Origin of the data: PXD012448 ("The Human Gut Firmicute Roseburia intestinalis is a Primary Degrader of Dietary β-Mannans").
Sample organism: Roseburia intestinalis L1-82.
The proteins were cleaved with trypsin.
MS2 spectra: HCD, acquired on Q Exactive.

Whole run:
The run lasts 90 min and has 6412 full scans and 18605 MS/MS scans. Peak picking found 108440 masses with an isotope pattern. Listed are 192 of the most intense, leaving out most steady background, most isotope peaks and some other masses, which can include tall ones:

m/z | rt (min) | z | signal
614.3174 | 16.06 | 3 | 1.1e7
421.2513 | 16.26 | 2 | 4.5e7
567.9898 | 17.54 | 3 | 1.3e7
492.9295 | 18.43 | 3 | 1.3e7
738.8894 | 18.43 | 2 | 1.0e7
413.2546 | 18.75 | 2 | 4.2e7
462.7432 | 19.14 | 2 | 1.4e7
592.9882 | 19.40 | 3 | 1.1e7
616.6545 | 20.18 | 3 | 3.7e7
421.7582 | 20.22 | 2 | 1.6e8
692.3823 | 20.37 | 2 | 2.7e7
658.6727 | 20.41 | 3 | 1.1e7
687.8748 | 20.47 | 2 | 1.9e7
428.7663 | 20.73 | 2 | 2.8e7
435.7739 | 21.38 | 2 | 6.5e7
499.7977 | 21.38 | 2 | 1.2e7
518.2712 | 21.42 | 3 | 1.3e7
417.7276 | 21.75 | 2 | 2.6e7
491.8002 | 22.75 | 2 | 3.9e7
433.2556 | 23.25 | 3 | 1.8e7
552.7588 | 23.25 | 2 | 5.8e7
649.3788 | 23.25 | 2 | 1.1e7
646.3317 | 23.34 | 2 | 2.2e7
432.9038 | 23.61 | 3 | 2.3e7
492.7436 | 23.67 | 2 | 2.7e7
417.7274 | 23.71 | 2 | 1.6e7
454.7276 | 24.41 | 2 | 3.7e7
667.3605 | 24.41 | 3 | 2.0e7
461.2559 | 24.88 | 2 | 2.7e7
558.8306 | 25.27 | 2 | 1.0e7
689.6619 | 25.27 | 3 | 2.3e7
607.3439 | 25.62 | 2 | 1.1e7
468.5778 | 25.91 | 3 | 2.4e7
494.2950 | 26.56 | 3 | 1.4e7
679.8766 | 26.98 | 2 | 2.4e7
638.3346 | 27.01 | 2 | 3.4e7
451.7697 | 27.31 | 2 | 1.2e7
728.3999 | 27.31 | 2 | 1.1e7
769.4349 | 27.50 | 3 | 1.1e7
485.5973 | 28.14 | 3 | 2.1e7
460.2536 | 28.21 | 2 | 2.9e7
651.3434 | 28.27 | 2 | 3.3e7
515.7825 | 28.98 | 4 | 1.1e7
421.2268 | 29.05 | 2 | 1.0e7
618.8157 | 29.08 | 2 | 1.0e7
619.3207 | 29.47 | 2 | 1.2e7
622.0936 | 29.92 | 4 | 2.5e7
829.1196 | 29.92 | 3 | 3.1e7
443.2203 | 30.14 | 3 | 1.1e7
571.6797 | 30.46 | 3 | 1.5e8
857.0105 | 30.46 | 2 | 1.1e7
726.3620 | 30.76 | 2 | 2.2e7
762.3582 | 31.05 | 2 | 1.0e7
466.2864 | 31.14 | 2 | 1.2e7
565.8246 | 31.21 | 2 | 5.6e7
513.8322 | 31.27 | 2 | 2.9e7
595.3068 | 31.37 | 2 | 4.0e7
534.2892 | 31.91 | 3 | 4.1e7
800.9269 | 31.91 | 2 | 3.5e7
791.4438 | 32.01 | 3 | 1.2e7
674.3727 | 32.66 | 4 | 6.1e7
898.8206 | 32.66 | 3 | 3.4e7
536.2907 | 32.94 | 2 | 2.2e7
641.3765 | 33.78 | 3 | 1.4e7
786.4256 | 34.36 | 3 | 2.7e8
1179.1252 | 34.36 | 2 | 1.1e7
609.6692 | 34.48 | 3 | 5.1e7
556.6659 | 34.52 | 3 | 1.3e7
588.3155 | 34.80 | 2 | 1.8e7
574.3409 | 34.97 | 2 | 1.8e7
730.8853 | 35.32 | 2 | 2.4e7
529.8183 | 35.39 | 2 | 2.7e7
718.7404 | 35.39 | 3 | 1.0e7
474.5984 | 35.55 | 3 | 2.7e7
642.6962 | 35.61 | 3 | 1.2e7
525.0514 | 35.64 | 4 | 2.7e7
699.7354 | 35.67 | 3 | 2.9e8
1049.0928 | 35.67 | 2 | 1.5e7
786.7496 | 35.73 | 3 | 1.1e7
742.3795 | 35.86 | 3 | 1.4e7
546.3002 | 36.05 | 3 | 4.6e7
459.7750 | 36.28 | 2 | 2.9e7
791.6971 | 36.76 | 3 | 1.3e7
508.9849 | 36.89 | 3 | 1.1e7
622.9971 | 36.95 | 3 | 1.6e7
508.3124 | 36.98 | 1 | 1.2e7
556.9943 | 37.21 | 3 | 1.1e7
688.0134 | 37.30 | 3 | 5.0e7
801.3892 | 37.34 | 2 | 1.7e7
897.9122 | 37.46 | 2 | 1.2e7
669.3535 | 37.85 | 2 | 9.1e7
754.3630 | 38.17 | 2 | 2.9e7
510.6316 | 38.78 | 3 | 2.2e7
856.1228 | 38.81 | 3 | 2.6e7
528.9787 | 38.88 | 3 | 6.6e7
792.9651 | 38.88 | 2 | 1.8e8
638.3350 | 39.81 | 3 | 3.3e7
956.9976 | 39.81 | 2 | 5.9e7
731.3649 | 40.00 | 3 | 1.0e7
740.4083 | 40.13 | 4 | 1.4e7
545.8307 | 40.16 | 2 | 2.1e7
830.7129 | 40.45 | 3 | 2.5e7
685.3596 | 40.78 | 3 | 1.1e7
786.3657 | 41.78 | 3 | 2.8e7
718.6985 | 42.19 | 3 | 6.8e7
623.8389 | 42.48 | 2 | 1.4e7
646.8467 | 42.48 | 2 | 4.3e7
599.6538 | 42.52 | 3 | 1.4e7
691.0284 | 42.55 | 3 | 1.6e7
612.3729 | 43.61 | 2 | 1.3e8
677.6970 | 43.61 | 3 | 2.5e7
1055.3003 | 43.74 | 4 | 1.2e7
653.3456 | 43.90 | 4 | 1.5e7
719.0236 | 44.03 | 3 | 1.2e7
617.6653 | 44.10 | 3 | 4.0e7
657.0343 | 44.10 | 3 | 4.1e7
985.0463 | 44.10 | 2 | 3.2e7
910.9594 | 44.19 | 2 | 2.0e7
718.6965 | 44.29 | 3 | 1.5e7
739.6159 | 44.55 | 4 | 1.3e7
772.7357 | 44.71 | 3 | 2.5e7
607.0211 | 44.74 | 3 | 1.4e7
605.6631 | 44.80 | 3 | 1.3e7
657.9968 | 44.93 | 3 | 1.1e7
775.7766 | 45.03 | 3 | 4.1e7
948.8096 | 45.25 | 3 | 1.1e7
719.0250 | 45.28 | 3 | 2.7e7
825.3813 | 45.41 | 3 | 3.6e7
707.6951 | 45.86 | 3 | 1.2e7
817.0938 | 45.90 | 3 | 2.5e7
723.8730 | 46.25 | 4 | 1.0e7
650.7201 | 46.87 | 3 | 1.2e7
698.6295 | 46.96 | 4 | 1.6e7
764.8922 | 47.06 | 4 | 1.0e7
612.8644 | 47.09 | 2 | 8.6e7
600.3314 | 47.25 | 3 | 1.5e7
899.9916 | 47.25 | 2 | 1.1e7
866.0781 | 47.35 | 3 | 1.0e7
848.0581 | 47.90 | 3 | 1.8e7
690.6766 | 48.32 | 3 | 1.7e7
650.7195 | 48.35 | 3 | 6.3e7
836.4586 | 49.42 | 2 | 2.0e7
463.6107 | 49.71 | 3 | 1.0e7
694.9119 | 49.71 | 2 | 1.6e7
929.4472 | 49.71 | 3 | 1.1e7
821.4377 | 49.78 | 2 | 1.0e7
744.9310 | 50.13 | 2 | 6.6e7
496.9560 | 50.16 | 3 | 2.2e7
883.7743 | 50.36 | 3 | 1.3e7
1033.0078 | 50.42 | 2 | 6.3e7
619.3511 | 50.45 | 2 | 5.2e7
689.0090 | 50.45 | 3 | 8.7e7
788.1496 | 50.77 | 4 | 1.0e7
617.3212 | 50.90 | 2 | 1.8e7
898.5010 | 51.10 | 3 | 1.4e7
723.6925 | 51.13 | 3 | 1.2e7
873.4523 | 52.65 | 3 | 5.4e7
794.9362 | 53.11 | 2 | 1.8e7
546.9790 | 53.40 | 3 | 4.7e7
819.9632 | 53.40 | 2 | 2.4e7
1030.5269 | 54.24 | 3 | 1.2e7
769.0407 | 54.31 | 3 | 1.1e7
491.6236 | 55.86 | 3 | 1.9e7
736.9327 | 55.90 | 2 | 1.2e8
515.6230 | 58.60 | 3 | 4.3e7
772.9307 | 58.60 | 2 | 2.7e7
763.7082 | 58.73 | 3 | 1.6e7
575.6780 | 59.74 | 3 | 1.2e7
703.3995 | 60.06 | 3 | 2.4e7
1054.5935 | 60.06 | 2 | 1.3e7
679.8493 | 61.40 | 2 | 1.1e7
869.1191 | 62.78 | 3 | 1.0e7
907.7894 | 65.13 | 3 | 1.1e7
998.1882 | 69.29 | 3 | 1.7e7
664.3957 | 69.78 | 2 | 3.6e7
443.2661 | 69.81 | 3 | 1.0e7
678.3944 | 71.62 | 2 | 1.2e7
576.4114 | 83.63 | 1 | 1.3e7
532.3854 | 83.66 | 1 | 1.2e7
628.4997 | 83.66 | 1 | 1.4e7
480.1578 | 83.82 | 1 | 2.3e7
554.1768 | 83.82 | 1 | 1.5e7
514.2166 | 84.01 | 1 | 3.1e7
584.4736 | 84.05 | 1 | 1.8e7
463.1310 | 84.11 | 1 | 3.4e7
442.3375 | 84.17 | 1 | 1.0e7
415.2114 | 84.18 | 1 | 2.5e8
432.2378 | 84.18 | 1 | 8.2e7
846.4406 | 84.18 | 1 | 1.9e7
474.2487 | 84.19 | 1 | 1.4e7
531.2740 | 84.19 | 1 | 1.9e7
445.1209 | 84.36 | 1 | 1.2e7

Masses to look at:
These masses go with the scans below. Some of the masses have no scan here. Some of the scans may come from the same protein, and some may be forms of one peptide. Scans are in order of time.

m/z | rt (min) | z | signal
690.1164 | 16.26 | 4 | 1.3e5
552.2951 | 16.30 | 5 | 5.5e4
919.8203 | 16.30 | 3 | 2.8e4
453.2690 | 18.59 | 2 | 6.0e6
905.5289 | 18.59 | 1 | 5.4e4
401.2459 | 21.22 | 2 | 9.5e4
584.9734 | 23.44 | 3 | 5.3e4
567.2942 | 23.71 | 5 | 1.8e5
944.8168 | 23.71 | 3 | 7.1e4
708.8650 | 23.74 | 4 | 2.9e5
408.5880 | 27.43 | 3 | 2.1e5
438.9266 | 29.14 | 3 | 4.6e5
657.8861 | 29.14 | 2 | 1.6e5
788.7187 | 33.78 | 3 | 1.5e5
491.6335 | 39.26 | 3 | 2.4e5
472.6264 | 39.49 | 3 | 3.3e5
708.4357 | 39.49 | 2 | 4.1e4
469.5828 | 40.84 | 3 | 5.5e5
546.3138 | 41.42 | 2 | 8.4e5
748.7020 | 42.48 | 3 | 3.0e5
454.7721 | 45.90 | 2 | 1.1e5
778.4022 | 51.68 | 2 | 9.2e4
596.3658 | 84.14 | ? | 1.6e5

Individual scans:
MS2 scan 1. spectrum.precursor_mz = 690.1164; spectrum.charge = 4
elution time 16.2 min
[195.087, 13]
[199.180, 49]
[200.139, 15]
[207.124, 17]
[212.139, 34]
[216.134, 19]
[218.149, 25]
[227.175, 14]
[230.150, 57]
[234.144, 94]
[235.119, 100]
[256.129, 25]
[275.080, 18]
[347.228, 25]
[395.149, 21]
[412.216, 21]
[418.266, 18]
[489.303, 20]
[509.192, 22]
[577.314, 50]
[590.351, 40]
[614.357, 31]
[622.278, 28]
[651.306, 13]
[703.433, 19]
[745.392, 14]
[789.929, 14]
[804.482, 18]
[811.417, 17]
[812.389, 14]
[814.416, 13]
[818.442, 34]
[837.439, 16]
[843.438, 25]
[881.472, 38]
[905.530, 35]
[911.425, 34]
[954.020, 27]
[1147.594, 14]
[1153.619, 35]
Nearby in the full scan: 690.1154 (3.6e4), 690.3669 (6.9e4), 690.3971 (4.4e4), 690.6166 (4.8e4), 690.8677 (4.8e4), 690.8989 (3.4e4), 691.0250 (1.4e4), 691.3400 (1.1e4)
Assigned peaks: {"y2": 234.144, "y3": 347.228, "y4": 418.266, "y5": 489.303, "y6": 590.351, "y7": 703.433, "y8": 804.482, "y9": 905.530, "y12++": 614.357, "y15++": 789.929, "y16++": 818.442, "y19++": 954.020, "y22++": 1147.594, "y24+++": 843.438, "b2": 230.150, "y2-H2O": 216.134, "b2-H2O": 212.139, "internal GH": 195.087, "internal PH-CO": 207.124, "internal PH": 235.119, "internal C[+57.0215]N": 275.080, "internal PHC[+57.0215]": 395.149, "internal PHC[+57.0215]N": 509.192, "internal PHC[+57.0215]NI": 622.278}
Candidate: TKPHC[+57.0215]NIGTIGHVDHGKTTLTAAISK [99%]
Source protein: Elongation factor Tu (tuf, C7GG86)

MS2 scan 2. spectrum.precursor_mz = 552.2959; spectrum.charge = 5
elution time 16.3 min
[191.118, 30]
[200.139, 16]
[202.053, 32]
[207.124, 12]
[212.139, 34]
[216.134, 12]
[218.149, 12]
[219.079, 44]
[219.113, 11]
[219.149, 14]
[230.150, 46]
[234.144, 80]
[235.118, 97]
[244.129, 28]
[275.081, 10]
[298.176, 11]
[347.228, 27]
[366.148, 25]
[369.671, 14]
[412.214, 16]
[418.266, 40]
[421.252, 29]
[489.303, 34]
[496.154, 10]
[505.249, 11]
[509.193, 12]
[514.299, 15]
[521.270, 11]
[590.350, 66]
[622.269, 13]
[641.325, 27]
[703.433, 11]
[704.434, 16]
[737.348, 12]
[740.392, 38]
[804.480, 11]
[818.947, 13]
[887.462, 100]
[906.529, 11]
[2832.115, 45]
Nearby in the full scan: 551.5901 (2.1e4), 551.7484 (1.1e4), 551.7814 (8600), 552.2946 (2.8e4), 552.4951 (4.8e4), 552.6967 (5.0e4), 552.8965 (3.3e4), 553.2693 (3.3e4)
Same neutral mass as scan 1, in a different charge state and at about the same time. The peaks in common include that scan's b2, y2, y3, y4, y5, y6, y7 and y8.
Assigned peaks: {"y2": 234.144, "y3": 347.228, "y4": 418.266, "y5": 489.303, "y6": 590.350, "y7": 703.433, "y8": 804.480, "b2": 230.150, "b6++": 369.671, "b9++": 505.249, "y2-H2O": 216.134, "b2-H2O": 212.139, "internal TAA": 244.129, "internal PHC[+57.0215]N": 509.193}
Candidate: TKPHC[+57.0215]NIGTIGHVDHGKTTLTAAISK [90%]
Source protein: Elongation factor Tu (tuf, C7GG86)

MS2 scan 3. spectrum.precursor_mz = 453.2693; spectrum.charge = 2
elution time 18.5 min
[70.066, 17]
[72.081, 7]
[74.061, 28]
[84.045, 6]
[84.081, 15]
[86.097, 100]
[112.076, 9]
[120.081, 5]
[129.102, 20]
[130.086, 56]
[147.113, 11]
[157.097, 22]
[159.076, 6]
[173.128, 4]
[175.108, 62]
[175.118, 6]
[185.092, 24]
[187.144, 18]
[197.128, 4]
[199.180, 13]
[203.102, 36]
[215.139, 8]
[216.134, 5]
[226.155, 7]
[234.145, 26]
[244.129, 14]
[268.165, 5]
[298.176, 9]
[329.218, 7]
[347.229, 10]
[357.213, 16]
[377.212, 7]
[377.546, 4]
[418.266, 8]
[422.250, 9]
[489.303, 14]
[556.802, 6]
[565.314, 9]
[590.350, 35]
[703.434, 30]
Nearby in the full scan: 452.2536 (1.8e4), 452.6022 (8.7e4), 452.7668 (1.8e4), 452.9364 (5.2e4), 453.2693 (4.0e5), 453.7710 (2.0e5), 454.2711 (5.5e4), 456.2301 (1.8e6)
Compared with scan 1, the neutral mass is about 1851.91 Da lighter. Recurring here: scan 1's y2, y3, y4, y5, y6 and y7.
Assigned peaks: {"y1": 147.113, "y2": 234.145, "y3": 347.229, "y4": 418.266, "y5": 489.303, "y6": 590.350, "y7": 703.434, "b2": 203.102, "y1-H2O": 129.102, "y1-NH3": 130.086, "y2-H2O": 216.134, "y3-H2O": 329.218, "b2-H2O": 185.092, "b3-H2O": 298.176, "a1": 74.061, "a2": 175.108, "internal TL-CO": 187.144, "internal TL-H2O": 197.128, "internal TL": 215.139, "internal TAA": 244.129, "internal LTAA": 357.213, "immonium K-NH3": 84.081, "immonium L/I": 86.097}
Candidate: TTLTAAISK [99%]
Source protein: Elongation factor Tu (tuf, C7GG86)

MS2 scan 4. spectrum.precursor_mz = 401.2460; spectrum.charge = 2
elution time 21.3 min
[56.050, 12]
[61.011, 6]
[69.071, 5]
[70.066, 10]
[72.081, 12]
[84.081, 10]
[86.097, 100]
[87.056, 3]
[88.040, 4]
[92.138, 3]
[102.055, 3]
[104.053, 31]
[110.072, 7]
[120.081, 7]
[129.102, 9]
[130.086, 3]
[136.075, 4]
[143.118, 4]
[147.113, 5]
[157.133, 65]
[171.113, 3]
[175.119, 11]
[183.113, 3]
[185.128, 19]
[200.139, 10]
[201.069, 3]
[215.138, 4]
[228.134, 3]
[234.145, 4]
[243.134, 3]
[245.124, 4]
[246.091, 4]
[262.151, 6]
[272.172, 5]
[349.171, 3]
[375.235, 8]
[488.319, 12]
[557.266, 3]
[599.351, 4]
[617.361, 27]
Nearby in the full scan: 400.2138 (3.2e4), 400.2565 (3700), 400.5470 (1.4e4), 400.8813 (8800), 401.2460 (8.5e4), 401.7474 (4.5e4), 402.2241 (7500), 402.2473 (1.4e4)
Assigned peaks: {"y1": 175.119, "y2": 262.151, "y3": 375.235, "y4": 488.319, "y5": 617.361, "b2": 185.128, "y2-NH3": 245.124, "y5-H2O": 599.351, "a2": 157.133, "internal IE-CO": 215.138, "internal IE": 243.134, "immonium L/I": 86.097, "immonium E": 102.055}
Candidate: AIEIISR [98%]
Source protein: Lactaldehyde reductase (fucO, C7GDM5)

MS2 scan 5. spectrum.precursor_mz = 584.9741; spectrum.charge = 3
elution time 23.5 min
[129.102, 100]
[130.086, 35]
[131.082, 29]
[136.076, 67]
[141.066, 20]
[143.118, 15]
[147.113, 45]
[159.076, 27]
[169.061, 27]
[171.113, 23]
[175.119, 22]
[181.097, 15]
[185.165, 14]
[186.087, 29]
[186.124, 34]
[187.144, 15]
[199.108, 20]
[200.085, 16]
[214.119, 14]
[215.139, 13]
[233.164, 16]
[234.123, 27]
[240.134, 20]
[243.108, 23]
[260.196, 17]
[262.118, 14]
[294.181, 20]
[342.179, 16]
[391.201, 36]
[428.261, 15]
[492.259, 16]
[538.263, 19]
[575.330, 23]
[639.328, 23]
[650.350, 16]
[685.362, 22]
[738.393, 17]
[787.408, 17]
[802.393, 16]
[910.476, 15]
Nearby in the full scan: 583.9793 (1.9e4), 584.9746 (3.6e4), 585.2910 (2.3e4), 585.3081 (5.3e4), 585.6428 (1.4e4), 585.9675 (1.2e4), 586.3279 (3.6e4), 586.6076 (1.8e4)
Assigned peaks: {"y1": 147.113, "y2": 294.181, "y6": 650.350, "y7": 787.408, "y12++": 685.362, "b2": 186.087, "y1-H2O": 129.102, "y1-NH3": 130.086, "b2-NH3": 169.061, "internal QNV": 342.179}
Candidate: ANPTIQNVQHGVEAFK [90%]
Source protein: Lactaldehyde reductase (fucO, C7GDM5)

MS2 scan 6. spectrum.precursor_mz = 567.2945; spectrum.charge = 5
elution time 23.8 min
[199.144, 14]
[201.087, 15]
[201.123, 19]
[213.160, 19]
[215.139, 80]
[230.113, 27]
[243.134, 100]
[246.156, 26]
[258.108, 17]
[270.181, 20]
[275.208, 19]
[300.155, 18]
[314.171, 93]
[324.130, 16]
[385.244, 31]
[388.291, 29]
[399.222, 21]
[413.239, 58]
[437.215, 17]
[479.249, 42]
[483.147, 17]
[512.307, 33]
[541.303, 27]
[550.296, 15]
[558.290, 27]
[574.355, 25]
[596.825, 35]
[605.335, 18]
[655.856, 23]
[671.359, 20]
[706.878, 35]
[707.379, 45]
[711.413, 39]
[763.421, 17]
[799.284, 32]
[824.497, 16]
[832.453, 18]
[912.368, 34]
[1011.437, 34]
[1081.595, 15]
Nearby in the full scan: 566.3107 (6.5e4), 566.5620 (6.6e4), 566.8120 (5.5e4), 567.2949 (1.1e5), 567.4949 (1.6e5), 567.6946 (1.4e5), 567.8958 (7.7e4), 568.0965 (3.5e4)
Assigned peaks: {"y2": 275.208, "y3": 388.291, "y5": 574.355, "y6": 711.413, "y7": 824.497, "y9": 1081.595, "y9++": 541.303, "y10++": 605.335, "y11++": 655.856, "b2": 243.134, "b3": 314.171, "b4": 413.239, "b5": 512.307, "y10-NH3++": 596.825, "a2": 215.139, "a4": 385.244, "internal VV": 199.144, "internal EA": 201.087, "internal LS": 201.123, "internal VL": 213.160, "internal TQ": 230.113, "internal QE": 258.108, "internal AVV": 270.181, "internal EAV": 300.155, "internal HAD": 324.130, "internal EAVV": 399.222, "internal IHAD": 437.215, "internal HDDD": 483.147}
Candidate: LEAVVLSTQHDDDVTQEQIHADIKK [99%]
Source protein: S-adenosylmethionine synthase (metK, C7G8D8)

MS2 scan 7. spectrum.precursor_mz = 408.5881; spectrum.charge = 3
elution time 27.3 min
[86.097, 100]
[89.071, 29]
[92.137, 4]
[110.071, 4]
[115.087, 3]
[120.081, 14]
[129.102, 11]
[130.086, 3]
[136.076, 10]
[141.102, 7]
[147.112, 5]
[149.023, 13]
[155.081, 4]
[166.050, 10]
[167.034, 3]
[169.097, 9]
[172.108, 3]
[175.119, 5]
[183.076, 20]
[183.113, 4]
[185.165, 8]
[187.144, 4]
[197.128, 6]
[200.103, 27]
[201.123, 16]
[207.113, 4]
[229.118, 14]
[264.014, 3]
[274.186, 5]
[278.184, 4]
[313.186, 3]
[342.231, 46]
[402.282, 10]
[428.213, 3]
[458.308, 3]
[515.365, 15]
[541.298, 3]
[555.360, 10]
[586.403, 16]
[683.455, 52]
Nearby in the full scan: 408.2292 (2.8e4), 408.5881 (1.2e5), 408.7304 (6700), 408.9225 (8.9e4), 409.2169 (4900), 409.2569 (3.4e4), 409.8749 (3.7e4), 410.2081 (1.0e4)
Assigned peaks: {"y1": 147.112, "y3": 402.282, "y4": 515.365, "y5": 586.403, "y6": 683.455, "y6++": 342.231, "b2": 200.103, "b3": 313.186, "b4": 428.213, "b5": 541.298, "y1-H2O": 129.102, "y1-NH3": 130.086, "b2-NH3": 183.076, "a2": 172.108, "internal PA-CO": 141.102, "internal PA": 169.097, "internal LD-CO": 201.123, "internal LD": 229.118, "immonium L/I": 86.097}
Candidate: AQLDIPAIVRK [99%]
Source protein: S-adenosylmethionine synthase (metK, C7G8D8)

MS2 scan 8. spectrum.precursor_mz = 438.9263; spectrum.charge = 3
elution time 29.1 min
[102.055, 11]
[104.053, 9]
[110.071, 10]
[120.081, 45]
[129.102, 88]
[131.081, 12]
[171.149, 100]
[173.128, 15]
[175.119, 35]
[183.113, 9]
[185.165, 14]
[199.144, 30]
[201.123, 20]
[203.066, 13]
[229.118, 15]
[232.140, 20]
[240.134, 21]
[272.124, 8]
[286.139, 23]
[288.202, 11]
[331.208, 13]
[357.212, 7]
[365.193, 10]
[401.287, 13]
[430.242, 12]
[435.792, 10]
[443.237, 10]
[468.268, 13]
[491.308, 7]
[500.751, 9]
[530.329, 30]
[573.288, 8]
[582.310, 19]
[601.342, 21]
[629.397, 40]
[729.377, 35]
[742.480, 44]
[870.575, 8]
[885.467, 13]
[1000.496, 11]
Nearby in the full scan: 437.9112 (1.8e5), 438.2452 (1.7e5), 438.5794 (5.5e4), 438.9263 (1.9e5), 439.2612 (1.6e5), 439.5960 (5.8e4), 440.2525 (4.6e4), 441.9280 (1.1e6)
Assigned peaks: {"y1": 175.119, "y2": 288.202, "y3": 401.287, "y4": 530.329, "y5": 629.397, "y6": 742.480, "y7": 870.575, "y7++": 435.792, "y10++": 601.342, "b2": 201.123, "b5": 573.288, "y8-H2O++": 491.308, "b2-H2O": 183.113, "a2": 173.128, "immonium E": 102.055}
Candidate: LSDEKLVEIIR [99%]
Source protein: S-adenosylmethionine synthase (metK, C7G8D8)
Probable second peptide in the scan: VVLDGVFNHVGR (3+, m/z 437.91): b2 199.144, y2 232.140, y3 331.208, y4 468.268, y5 582.310, y6 729.377, y8 885.467, y9 1000.496

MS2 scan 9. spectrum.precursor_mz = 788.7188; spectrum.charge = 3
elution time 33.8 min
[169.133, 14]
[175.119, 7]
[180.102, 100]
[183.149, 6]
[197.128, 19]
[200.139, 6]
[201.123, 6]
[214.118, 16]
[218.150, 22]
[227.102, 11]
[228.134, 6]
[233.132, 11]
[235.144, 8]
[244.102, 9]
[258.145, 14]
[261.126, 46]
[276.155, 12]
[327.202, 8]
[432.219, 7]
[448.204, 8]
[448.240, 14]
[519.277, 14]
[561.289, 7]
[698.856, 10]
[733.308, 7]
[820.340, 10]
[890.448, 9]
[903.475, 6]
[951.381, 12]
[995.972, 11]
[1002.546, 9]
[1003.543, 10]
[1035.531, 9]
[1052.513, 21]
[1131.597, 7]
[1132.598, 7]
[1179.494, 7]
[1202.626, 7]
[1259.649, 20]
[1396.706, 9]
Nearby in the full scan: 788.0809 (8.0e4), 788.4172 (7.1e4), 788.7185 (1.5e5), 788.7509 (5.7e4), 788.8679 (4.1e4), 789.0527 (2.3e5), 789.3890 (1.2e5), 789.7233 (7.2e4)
Assigned peaks: {"y2": 218.150, "y4": 448.240, "y5": 519.277, "y8": 890.448, "y11": 1131.597, "y12": 1202.626, "y13": 1259.649, "y14": 1396.706, "y14++": 698.856, "y19++": 995.972, "y20++": 1052.513, "b2": 261.126, "y2-H2O": 200.139, "y2-NH3": 201.123, "b2-CH4SO": 197.128, "a2": 233.132, "y11 M+1": 1132.598}
Candidate: IM[+15.9949]LNETSYHGAGAIEEIATEAK [99%]
Source protein: Lactaldehyde reductase (fucO, C7GDM5)

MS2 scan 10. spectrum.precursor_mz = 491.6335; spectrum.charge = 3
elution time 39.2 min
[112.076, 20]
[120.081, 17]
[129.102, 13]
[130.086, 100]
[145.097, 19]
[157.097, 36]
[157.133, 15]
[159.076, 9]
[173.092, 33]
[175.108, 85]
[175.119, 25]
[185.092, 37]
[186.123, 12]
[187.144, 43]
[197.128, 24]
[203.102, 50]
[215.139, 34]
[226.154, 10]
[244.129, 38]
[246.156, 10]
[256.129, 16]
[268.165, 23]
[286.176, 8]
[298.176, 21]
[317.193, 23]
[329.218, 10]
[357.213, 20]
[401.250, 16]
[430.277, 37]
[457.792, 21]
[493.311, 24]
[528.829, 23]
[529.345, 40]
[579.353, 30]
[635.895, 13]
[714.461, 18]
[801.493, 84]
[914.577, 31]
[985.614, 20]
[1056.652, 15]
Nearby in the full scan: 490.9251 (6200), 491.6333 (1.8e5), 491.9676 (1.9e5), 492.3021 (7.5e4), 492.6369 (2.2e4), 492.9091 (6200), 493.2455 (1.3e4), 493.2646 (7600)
Compared with scan 3, this peptide measures about 567.35 Da heavier. Shared peaks include that scan's b2. Moved by the same mass: scan 3's y1 to 714.461 (y6 here), y2 to 801.493 (y7 here), y3 to 914.577 (y8 here), y4 to 985.614 (y9 here), y5 to 1056.652 (y10 here).
Assigned peaks: {"y1": 175.119, "y2": 246.156, "y3": 317.193, "y4": 430.277, "y5": 529.345, "y6": 714.461, "y7": 801.493, "y7++": 401.250, "y8": 914.577, "y8++": 457.792, "y9": 985.614, "y9++": 493.311, "y10": 1056.652, "y10++": 528.829, "y11++": 579.353, "y12++": 635.895, "b2": 203.102, "b2-H2O": 185.092, "b3-H2O": 298.176, "a2": 175.108, "internal TA-CO": 145.097, "internal TA": 173.092, "internal TL-CO": 187.144, "internal TL-H2O": 197.128, "internal TL": 215.139, "internal TAA": 244.129, "internal LTA-H2O": 268.165, "internal LTA": 286.176, "internal LTAA": 357.213}
Candidate: TTLTAAISK[+57.0215]VLAAR [75%]
Source protein: Elongation factor Tu (tuf, C7GG86), if the peptide is right

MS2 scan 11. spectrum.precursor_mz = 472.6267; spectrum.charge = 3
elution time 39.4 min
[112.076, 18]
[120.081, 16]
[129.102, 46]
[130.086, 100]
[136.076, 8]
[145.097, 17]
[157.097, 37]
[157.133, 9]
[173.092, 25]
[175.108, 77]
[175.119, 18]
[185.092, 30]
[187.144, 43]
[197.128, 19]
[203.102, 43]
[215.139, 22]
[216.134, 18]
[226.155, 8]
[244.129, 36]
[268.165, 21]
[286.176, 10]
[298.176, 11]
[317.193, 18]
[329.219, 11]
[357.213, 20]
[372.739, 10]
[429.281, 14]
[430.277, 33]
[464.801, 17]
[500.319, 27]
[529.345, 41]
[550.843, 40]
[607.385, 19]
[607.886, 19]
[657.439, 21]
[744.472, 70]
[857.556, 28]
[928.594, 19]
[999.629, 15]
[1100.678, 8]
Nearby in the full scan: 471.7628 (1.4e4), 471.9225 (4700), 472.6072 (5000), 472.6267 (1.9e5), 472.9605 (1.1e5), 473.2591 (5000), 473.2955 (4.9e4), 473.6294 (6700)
Compared with scan 3, the neutral mass is about 510.33 Da heavier. The peaks in common include scan 3's b2. Shifted by that mass: that scan's y1 to 657.439 (y6 here), y2 to 744.472 (y7 here), y3 to 857.556 (y8 here), y4 to 928.594 (y9 here), y5 to 999.629 (y10 here).
Assigned peaks: {"y1": 175.119, "y3": 317.193, "y4": 430.277, "y5": 529.345, "y6": 657.439, "y7": 744.472, "y7++": 372.739, "y8": 857.556, "y8++": 429.281, "y9": 928.594, "y9++": 464.801, "y10": 999.629, "y10++": 500.319, "y11": 1100.678, "y11++": 550.843, "y12++": 607.385, "b2": 203.102, "b2-H2O": 185.092, "b3-H2O": 298.176, "a2": 175.108, "internal TA-CO": 145.097, "internal TA": 173.092, "internal TL-CO": 187.144, "internal TL-H2O": 197.128, "internal TL": 215.139, "internal SK": 216.134, "internal TAA": 244.129, "internal LTA-H2O": 268.165, "internal LTA": 286.176, "internal ISK": 329.219, "internal LTAA": 357.213, "y12++ M+1": 607.886}
Candidate: TTLTAAISKVLAAR [99%]
Source protein: Elongation factor Tu (tuf, C7GG86)

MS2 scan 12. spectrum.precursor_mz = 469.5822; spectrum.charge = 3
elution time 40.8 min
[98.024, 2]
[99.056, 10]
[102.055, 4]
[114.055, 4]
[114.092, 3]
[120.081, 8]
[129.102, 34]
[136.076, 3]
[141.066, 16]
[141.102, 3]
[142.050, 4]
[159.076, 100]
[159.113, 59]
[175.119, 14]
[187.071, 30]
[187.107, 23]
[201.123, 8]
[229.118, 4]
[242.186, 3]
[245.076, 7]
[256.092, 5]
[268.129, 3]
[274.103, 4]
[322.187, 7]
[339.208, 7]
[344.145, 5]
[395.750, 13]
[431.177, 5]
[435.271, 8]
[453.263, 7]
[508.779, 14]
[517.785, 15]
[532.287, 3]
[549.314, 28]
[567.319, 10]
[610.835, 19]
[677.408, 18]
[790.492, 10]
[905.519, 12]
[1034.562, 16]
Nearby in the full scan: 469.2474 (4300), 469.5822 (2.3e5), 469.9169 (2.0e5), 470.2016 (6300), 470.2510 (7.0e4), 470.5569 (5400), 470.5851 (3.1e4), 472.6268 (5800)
Assigned peaks: {"y1": 175.119, "y2": 322.187, "y3": 435.271, "y4": 549.314, "y5": 677.408, "y5++": 339.208, "y6": 790.492, "y6++": 395.750, "y7": 905.519, "y7++": 453.263, "y8": 1034.562, "y8++": 517.785, "y9++": 567.319, "y10++": 610.835, "b2": 187.071, "b3": 274.103, "y4-NH3": 532.287, "y8-H2O++": 508.779, "b3-H2O": 256.092, "a2": 159.076, "internal SV-CO": 159.113, "internal SV": 187.107, "internal VE-CO": 201.123, "internal VE": 229.118, "internal LK": 242.186, "internal ED": 245.076, "internal VED": 344.145, "internal SVED": 431.177, "immonium E": 102.055, "immonium F": 120.081}
Candidate: DASVEDLKNLFR [99%]
Source protein: Lactaldehyde reductase (fucO, C7GDM5)

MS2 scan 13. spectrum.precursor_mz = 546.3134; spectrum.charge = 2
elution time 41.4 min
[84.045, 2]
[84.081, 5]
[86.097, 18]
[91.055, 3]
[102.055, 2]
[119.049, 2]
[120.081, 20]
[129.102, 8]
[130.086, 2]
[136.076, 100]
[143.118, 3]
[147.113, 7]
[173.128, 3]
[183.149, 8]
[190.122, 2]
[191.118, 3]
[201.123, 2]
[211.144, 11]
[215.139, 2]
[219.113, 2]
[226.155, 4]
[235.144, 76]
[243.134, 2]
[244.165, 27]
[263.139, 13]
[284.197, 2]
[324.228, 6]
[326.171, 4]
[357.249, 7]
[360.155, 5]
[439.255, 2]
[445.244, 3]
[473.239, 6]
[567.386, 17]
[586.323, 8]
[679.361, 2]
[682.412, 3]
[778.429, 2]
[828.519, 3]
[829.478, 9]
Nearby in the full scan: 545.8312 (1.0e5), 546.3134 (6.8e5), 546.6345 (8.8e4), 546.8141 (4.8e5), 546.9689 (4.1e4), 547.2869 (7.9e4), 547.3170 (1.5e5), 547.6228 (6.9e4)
Assigned peaks: {"y1": 147.113, "y2": 244.165, "y3": 357.249, "y5": 567.386, "y5++": 284.197, "y6": 682.412, "y7": 829.478, "b2": 263.139, "y1-H2O": 129.102, "y1-NH3": 130.086, "y2-H2O": 226.155, "a2": 235.144, "internal PI-CO": 183.149, "internal PI": 211.144, "internal PIL": 324.228, "internal DPI": 326.171, "internal FDP": 360.155, "internal DPIL": 439.255, "internal FDPI": 473.239, "immonium K-NH3": 84.081, "immonium L/I": 86.097, "immonium F": 120.081, "immonium Y": 136.076}
Candidate: YVFDPILPK [99%]
Source protein: S-adenosylmethionine synthase (metK, C7G8D8)

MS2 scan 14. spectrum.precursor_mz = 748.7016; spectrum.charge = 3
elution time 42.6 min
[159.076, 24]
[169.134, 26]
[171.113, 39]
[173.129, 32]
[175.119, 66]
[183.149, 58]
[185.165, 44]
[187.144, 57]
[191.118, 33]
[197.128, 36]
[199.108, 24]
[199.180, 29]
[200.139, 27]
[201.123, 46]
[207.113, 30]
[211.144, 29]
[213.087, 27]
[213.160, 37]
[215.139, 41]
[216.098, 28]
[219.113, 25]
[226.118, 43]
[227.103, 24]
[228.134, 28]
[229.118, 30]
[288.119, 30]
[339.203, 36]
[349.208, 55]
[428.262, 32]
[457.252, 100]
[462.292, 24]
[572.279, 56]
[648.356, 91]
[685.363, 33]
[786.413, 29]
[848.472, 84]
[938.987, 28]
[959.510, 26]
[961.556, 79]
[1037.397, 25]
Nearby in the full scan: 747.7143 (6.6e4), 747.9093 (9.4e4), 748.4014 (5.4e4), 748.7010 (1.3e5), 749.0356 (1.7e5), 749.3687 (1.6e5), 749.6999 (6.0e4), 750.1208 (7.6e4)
Assigned peaks: {"y3": 349.208, "y4": 462.292, "y6": 648.356, "y8": 848.472, "y9": 961.556, "b2": 171.113, "b10": 1037.397, "internal TGE": 288.119}
Candidate: VAC[+57.0215]ETASC[+57.0215]TGFVLVTGEITTK [90%]
Source protein: S-adenosylmethionine synthase (metK, C7G8D8)

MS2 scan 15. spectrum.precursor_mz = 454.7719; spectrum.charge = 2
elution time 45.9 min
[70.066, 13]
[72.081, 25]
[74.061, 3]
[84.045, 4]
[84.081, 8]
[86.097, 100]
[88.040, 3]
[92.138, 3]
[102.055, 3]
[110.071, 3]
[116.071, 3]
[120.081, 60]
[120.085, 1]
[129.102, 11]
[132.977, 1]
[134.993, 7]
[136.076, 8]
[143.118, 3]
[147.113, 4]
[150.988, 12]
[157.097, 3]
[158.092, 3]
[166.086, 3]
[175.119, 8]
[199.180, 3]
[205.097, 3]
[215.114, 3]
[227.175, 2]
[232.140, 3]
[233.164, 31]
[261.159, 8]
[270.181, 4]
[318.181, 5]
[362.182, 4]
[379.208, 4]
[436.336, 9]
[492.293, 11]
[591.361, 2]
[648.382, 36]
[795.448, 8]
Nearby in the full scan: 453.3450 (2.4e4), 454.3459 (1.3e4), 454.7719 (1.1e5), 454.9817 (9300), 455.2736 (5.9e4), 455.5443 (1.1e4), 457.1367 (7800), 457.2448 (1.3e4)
Assigned peaks: {"y1": 175.119, "y2": 232.140, "y3": 379.208, "y4": 492.293, "y5": 591.361, "y6": 648.382, "y7": 795.448, "b2": 261.159, "b3": 318.181, "y1-NH3": 158.092, "y2-NH3": 215.114, "y3-NH3": 362.182, "a2": 233.164, "internal GV-CO": 129.102, "internal GV": 157.097, "internal FG": 205.097, "internal GVL": 270.181, "immonium V": 72.081, "immonium L/I": 86.097, "immonium F": 120.081}
Candidate: LFGVLFGR [99%]
Source protein: Iron transport-associated domain protein (ROSINTL182_07299, C7GBL5)

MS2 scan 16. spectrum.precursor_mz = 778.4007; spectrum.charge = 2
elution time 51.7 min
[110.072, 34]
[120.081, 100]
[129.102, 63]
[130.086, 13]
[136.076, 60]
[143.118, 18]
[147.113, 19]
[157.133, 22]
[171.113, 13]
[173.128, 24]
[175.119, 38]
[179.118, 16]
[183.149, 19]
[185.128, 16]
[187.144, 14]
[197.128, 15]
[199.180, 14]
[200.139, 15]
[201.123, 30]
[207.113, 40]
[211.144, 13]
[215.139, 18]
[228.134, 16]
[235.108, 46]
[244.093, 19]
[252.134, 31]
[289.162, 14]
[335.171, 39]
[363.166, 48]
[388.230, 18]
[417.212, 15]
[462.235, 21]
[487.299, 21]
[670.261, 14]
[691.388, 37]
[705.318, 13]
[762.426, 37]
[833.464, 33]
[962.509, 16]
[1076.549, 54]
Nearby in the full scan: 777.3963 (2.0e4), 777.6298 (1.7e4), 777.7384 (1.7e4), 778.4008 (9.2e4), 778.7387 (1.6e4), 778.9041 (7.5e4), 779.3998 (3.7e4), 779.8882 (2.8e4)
Assigned peaks: -
Candidate: unidentified

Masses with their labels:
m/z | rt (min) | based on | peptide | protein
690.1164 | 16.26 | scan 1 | TKPHC[+57.0215]NIGTIGHVDHGKTTLTAAISK | tuf
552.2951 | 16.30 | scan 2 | TKPHC[+57.0215]NIGTIGHVDHGKTTLTAAISK | tuf
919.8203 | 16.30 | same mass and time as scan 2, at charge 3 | TKPHC[+57.0215]NIGTIGHVDHGKTTLTAAISK | tuf
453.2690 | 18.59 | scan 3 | TTLTAAISK | tuf
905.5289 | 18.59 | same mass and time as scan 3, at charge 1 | TTLTAAISK | tuf
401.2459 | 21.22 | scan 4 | AIEIISR | fucO
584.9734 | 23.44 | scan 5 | ANPTIQNVQHGVEAFK | fucO
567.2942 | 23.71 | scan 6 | LEAVVLSTQHDDDVTQEQIHADIKK | metK
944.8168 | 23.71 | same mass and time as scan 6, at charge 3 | LEAVVLSTQHDDDVTQEQIHADIKK | metK
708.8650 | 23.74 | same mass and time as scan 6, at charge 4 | LEAVVLSTQHDDDVTQEQIHADIKK | metK
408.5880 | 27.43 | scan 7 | AQLDIPAIVRK | metK
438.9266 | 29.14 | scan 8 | LSDEKLVEIIR | metK
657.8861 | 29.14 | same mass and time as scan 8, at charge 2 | LSDEKLVEIIR | metK
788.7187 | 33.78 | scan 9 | IM[+15.9949]LNETSYHGAGAIEEIATEAK | fucO
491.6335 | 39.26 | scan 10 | TTLTAAISK[+57.0215]VLAAR (uncertain) | tuf, if the peptide is right
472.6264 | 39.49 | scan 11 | TTLTAAISKVLAAR | tuf
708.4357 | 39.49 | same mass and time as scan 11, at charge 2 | TTLTAAISKVLAAR | tuf
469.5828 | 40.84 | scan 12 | DASVEDLKNLFR | fucO
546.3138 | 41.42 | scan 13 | YVFDPILPK | metK
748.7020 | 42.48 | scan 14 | VAC[+57.0215]ETASC[+57.0215]TGFVLVTGEITTK | metK
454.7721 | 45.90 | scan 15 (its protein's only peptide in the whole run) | LFGVLFGR | Iron transport-associated domain protein (C7GBL5) (rests on one peptide)
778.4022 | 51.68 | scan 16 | unassigned | -
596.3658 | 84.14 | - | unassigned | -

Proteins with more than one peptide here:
- Scans 1, 2, 3 and 11: 3 peptides of Elongation factor Tu (tuf, C7GG86). These scans cover residues 9-39 of its 395 residues. Scan 10 may belong here too.
- Scans 4, 5, 9 and 12: 4 peptides of Lactaldehyde reductase (fucO, C7GDM5). These scans cover residues 12-33, 76-91, 227-233 and 374-385 of its 388 residues.
- Scans 6, 7, 8, 13 and 14: 5 peptides of S-adenosylmethionine synthase (metK, C7G8D8). These scans cover residues 58-89, 209-242 and 349-359 of its 411 residues.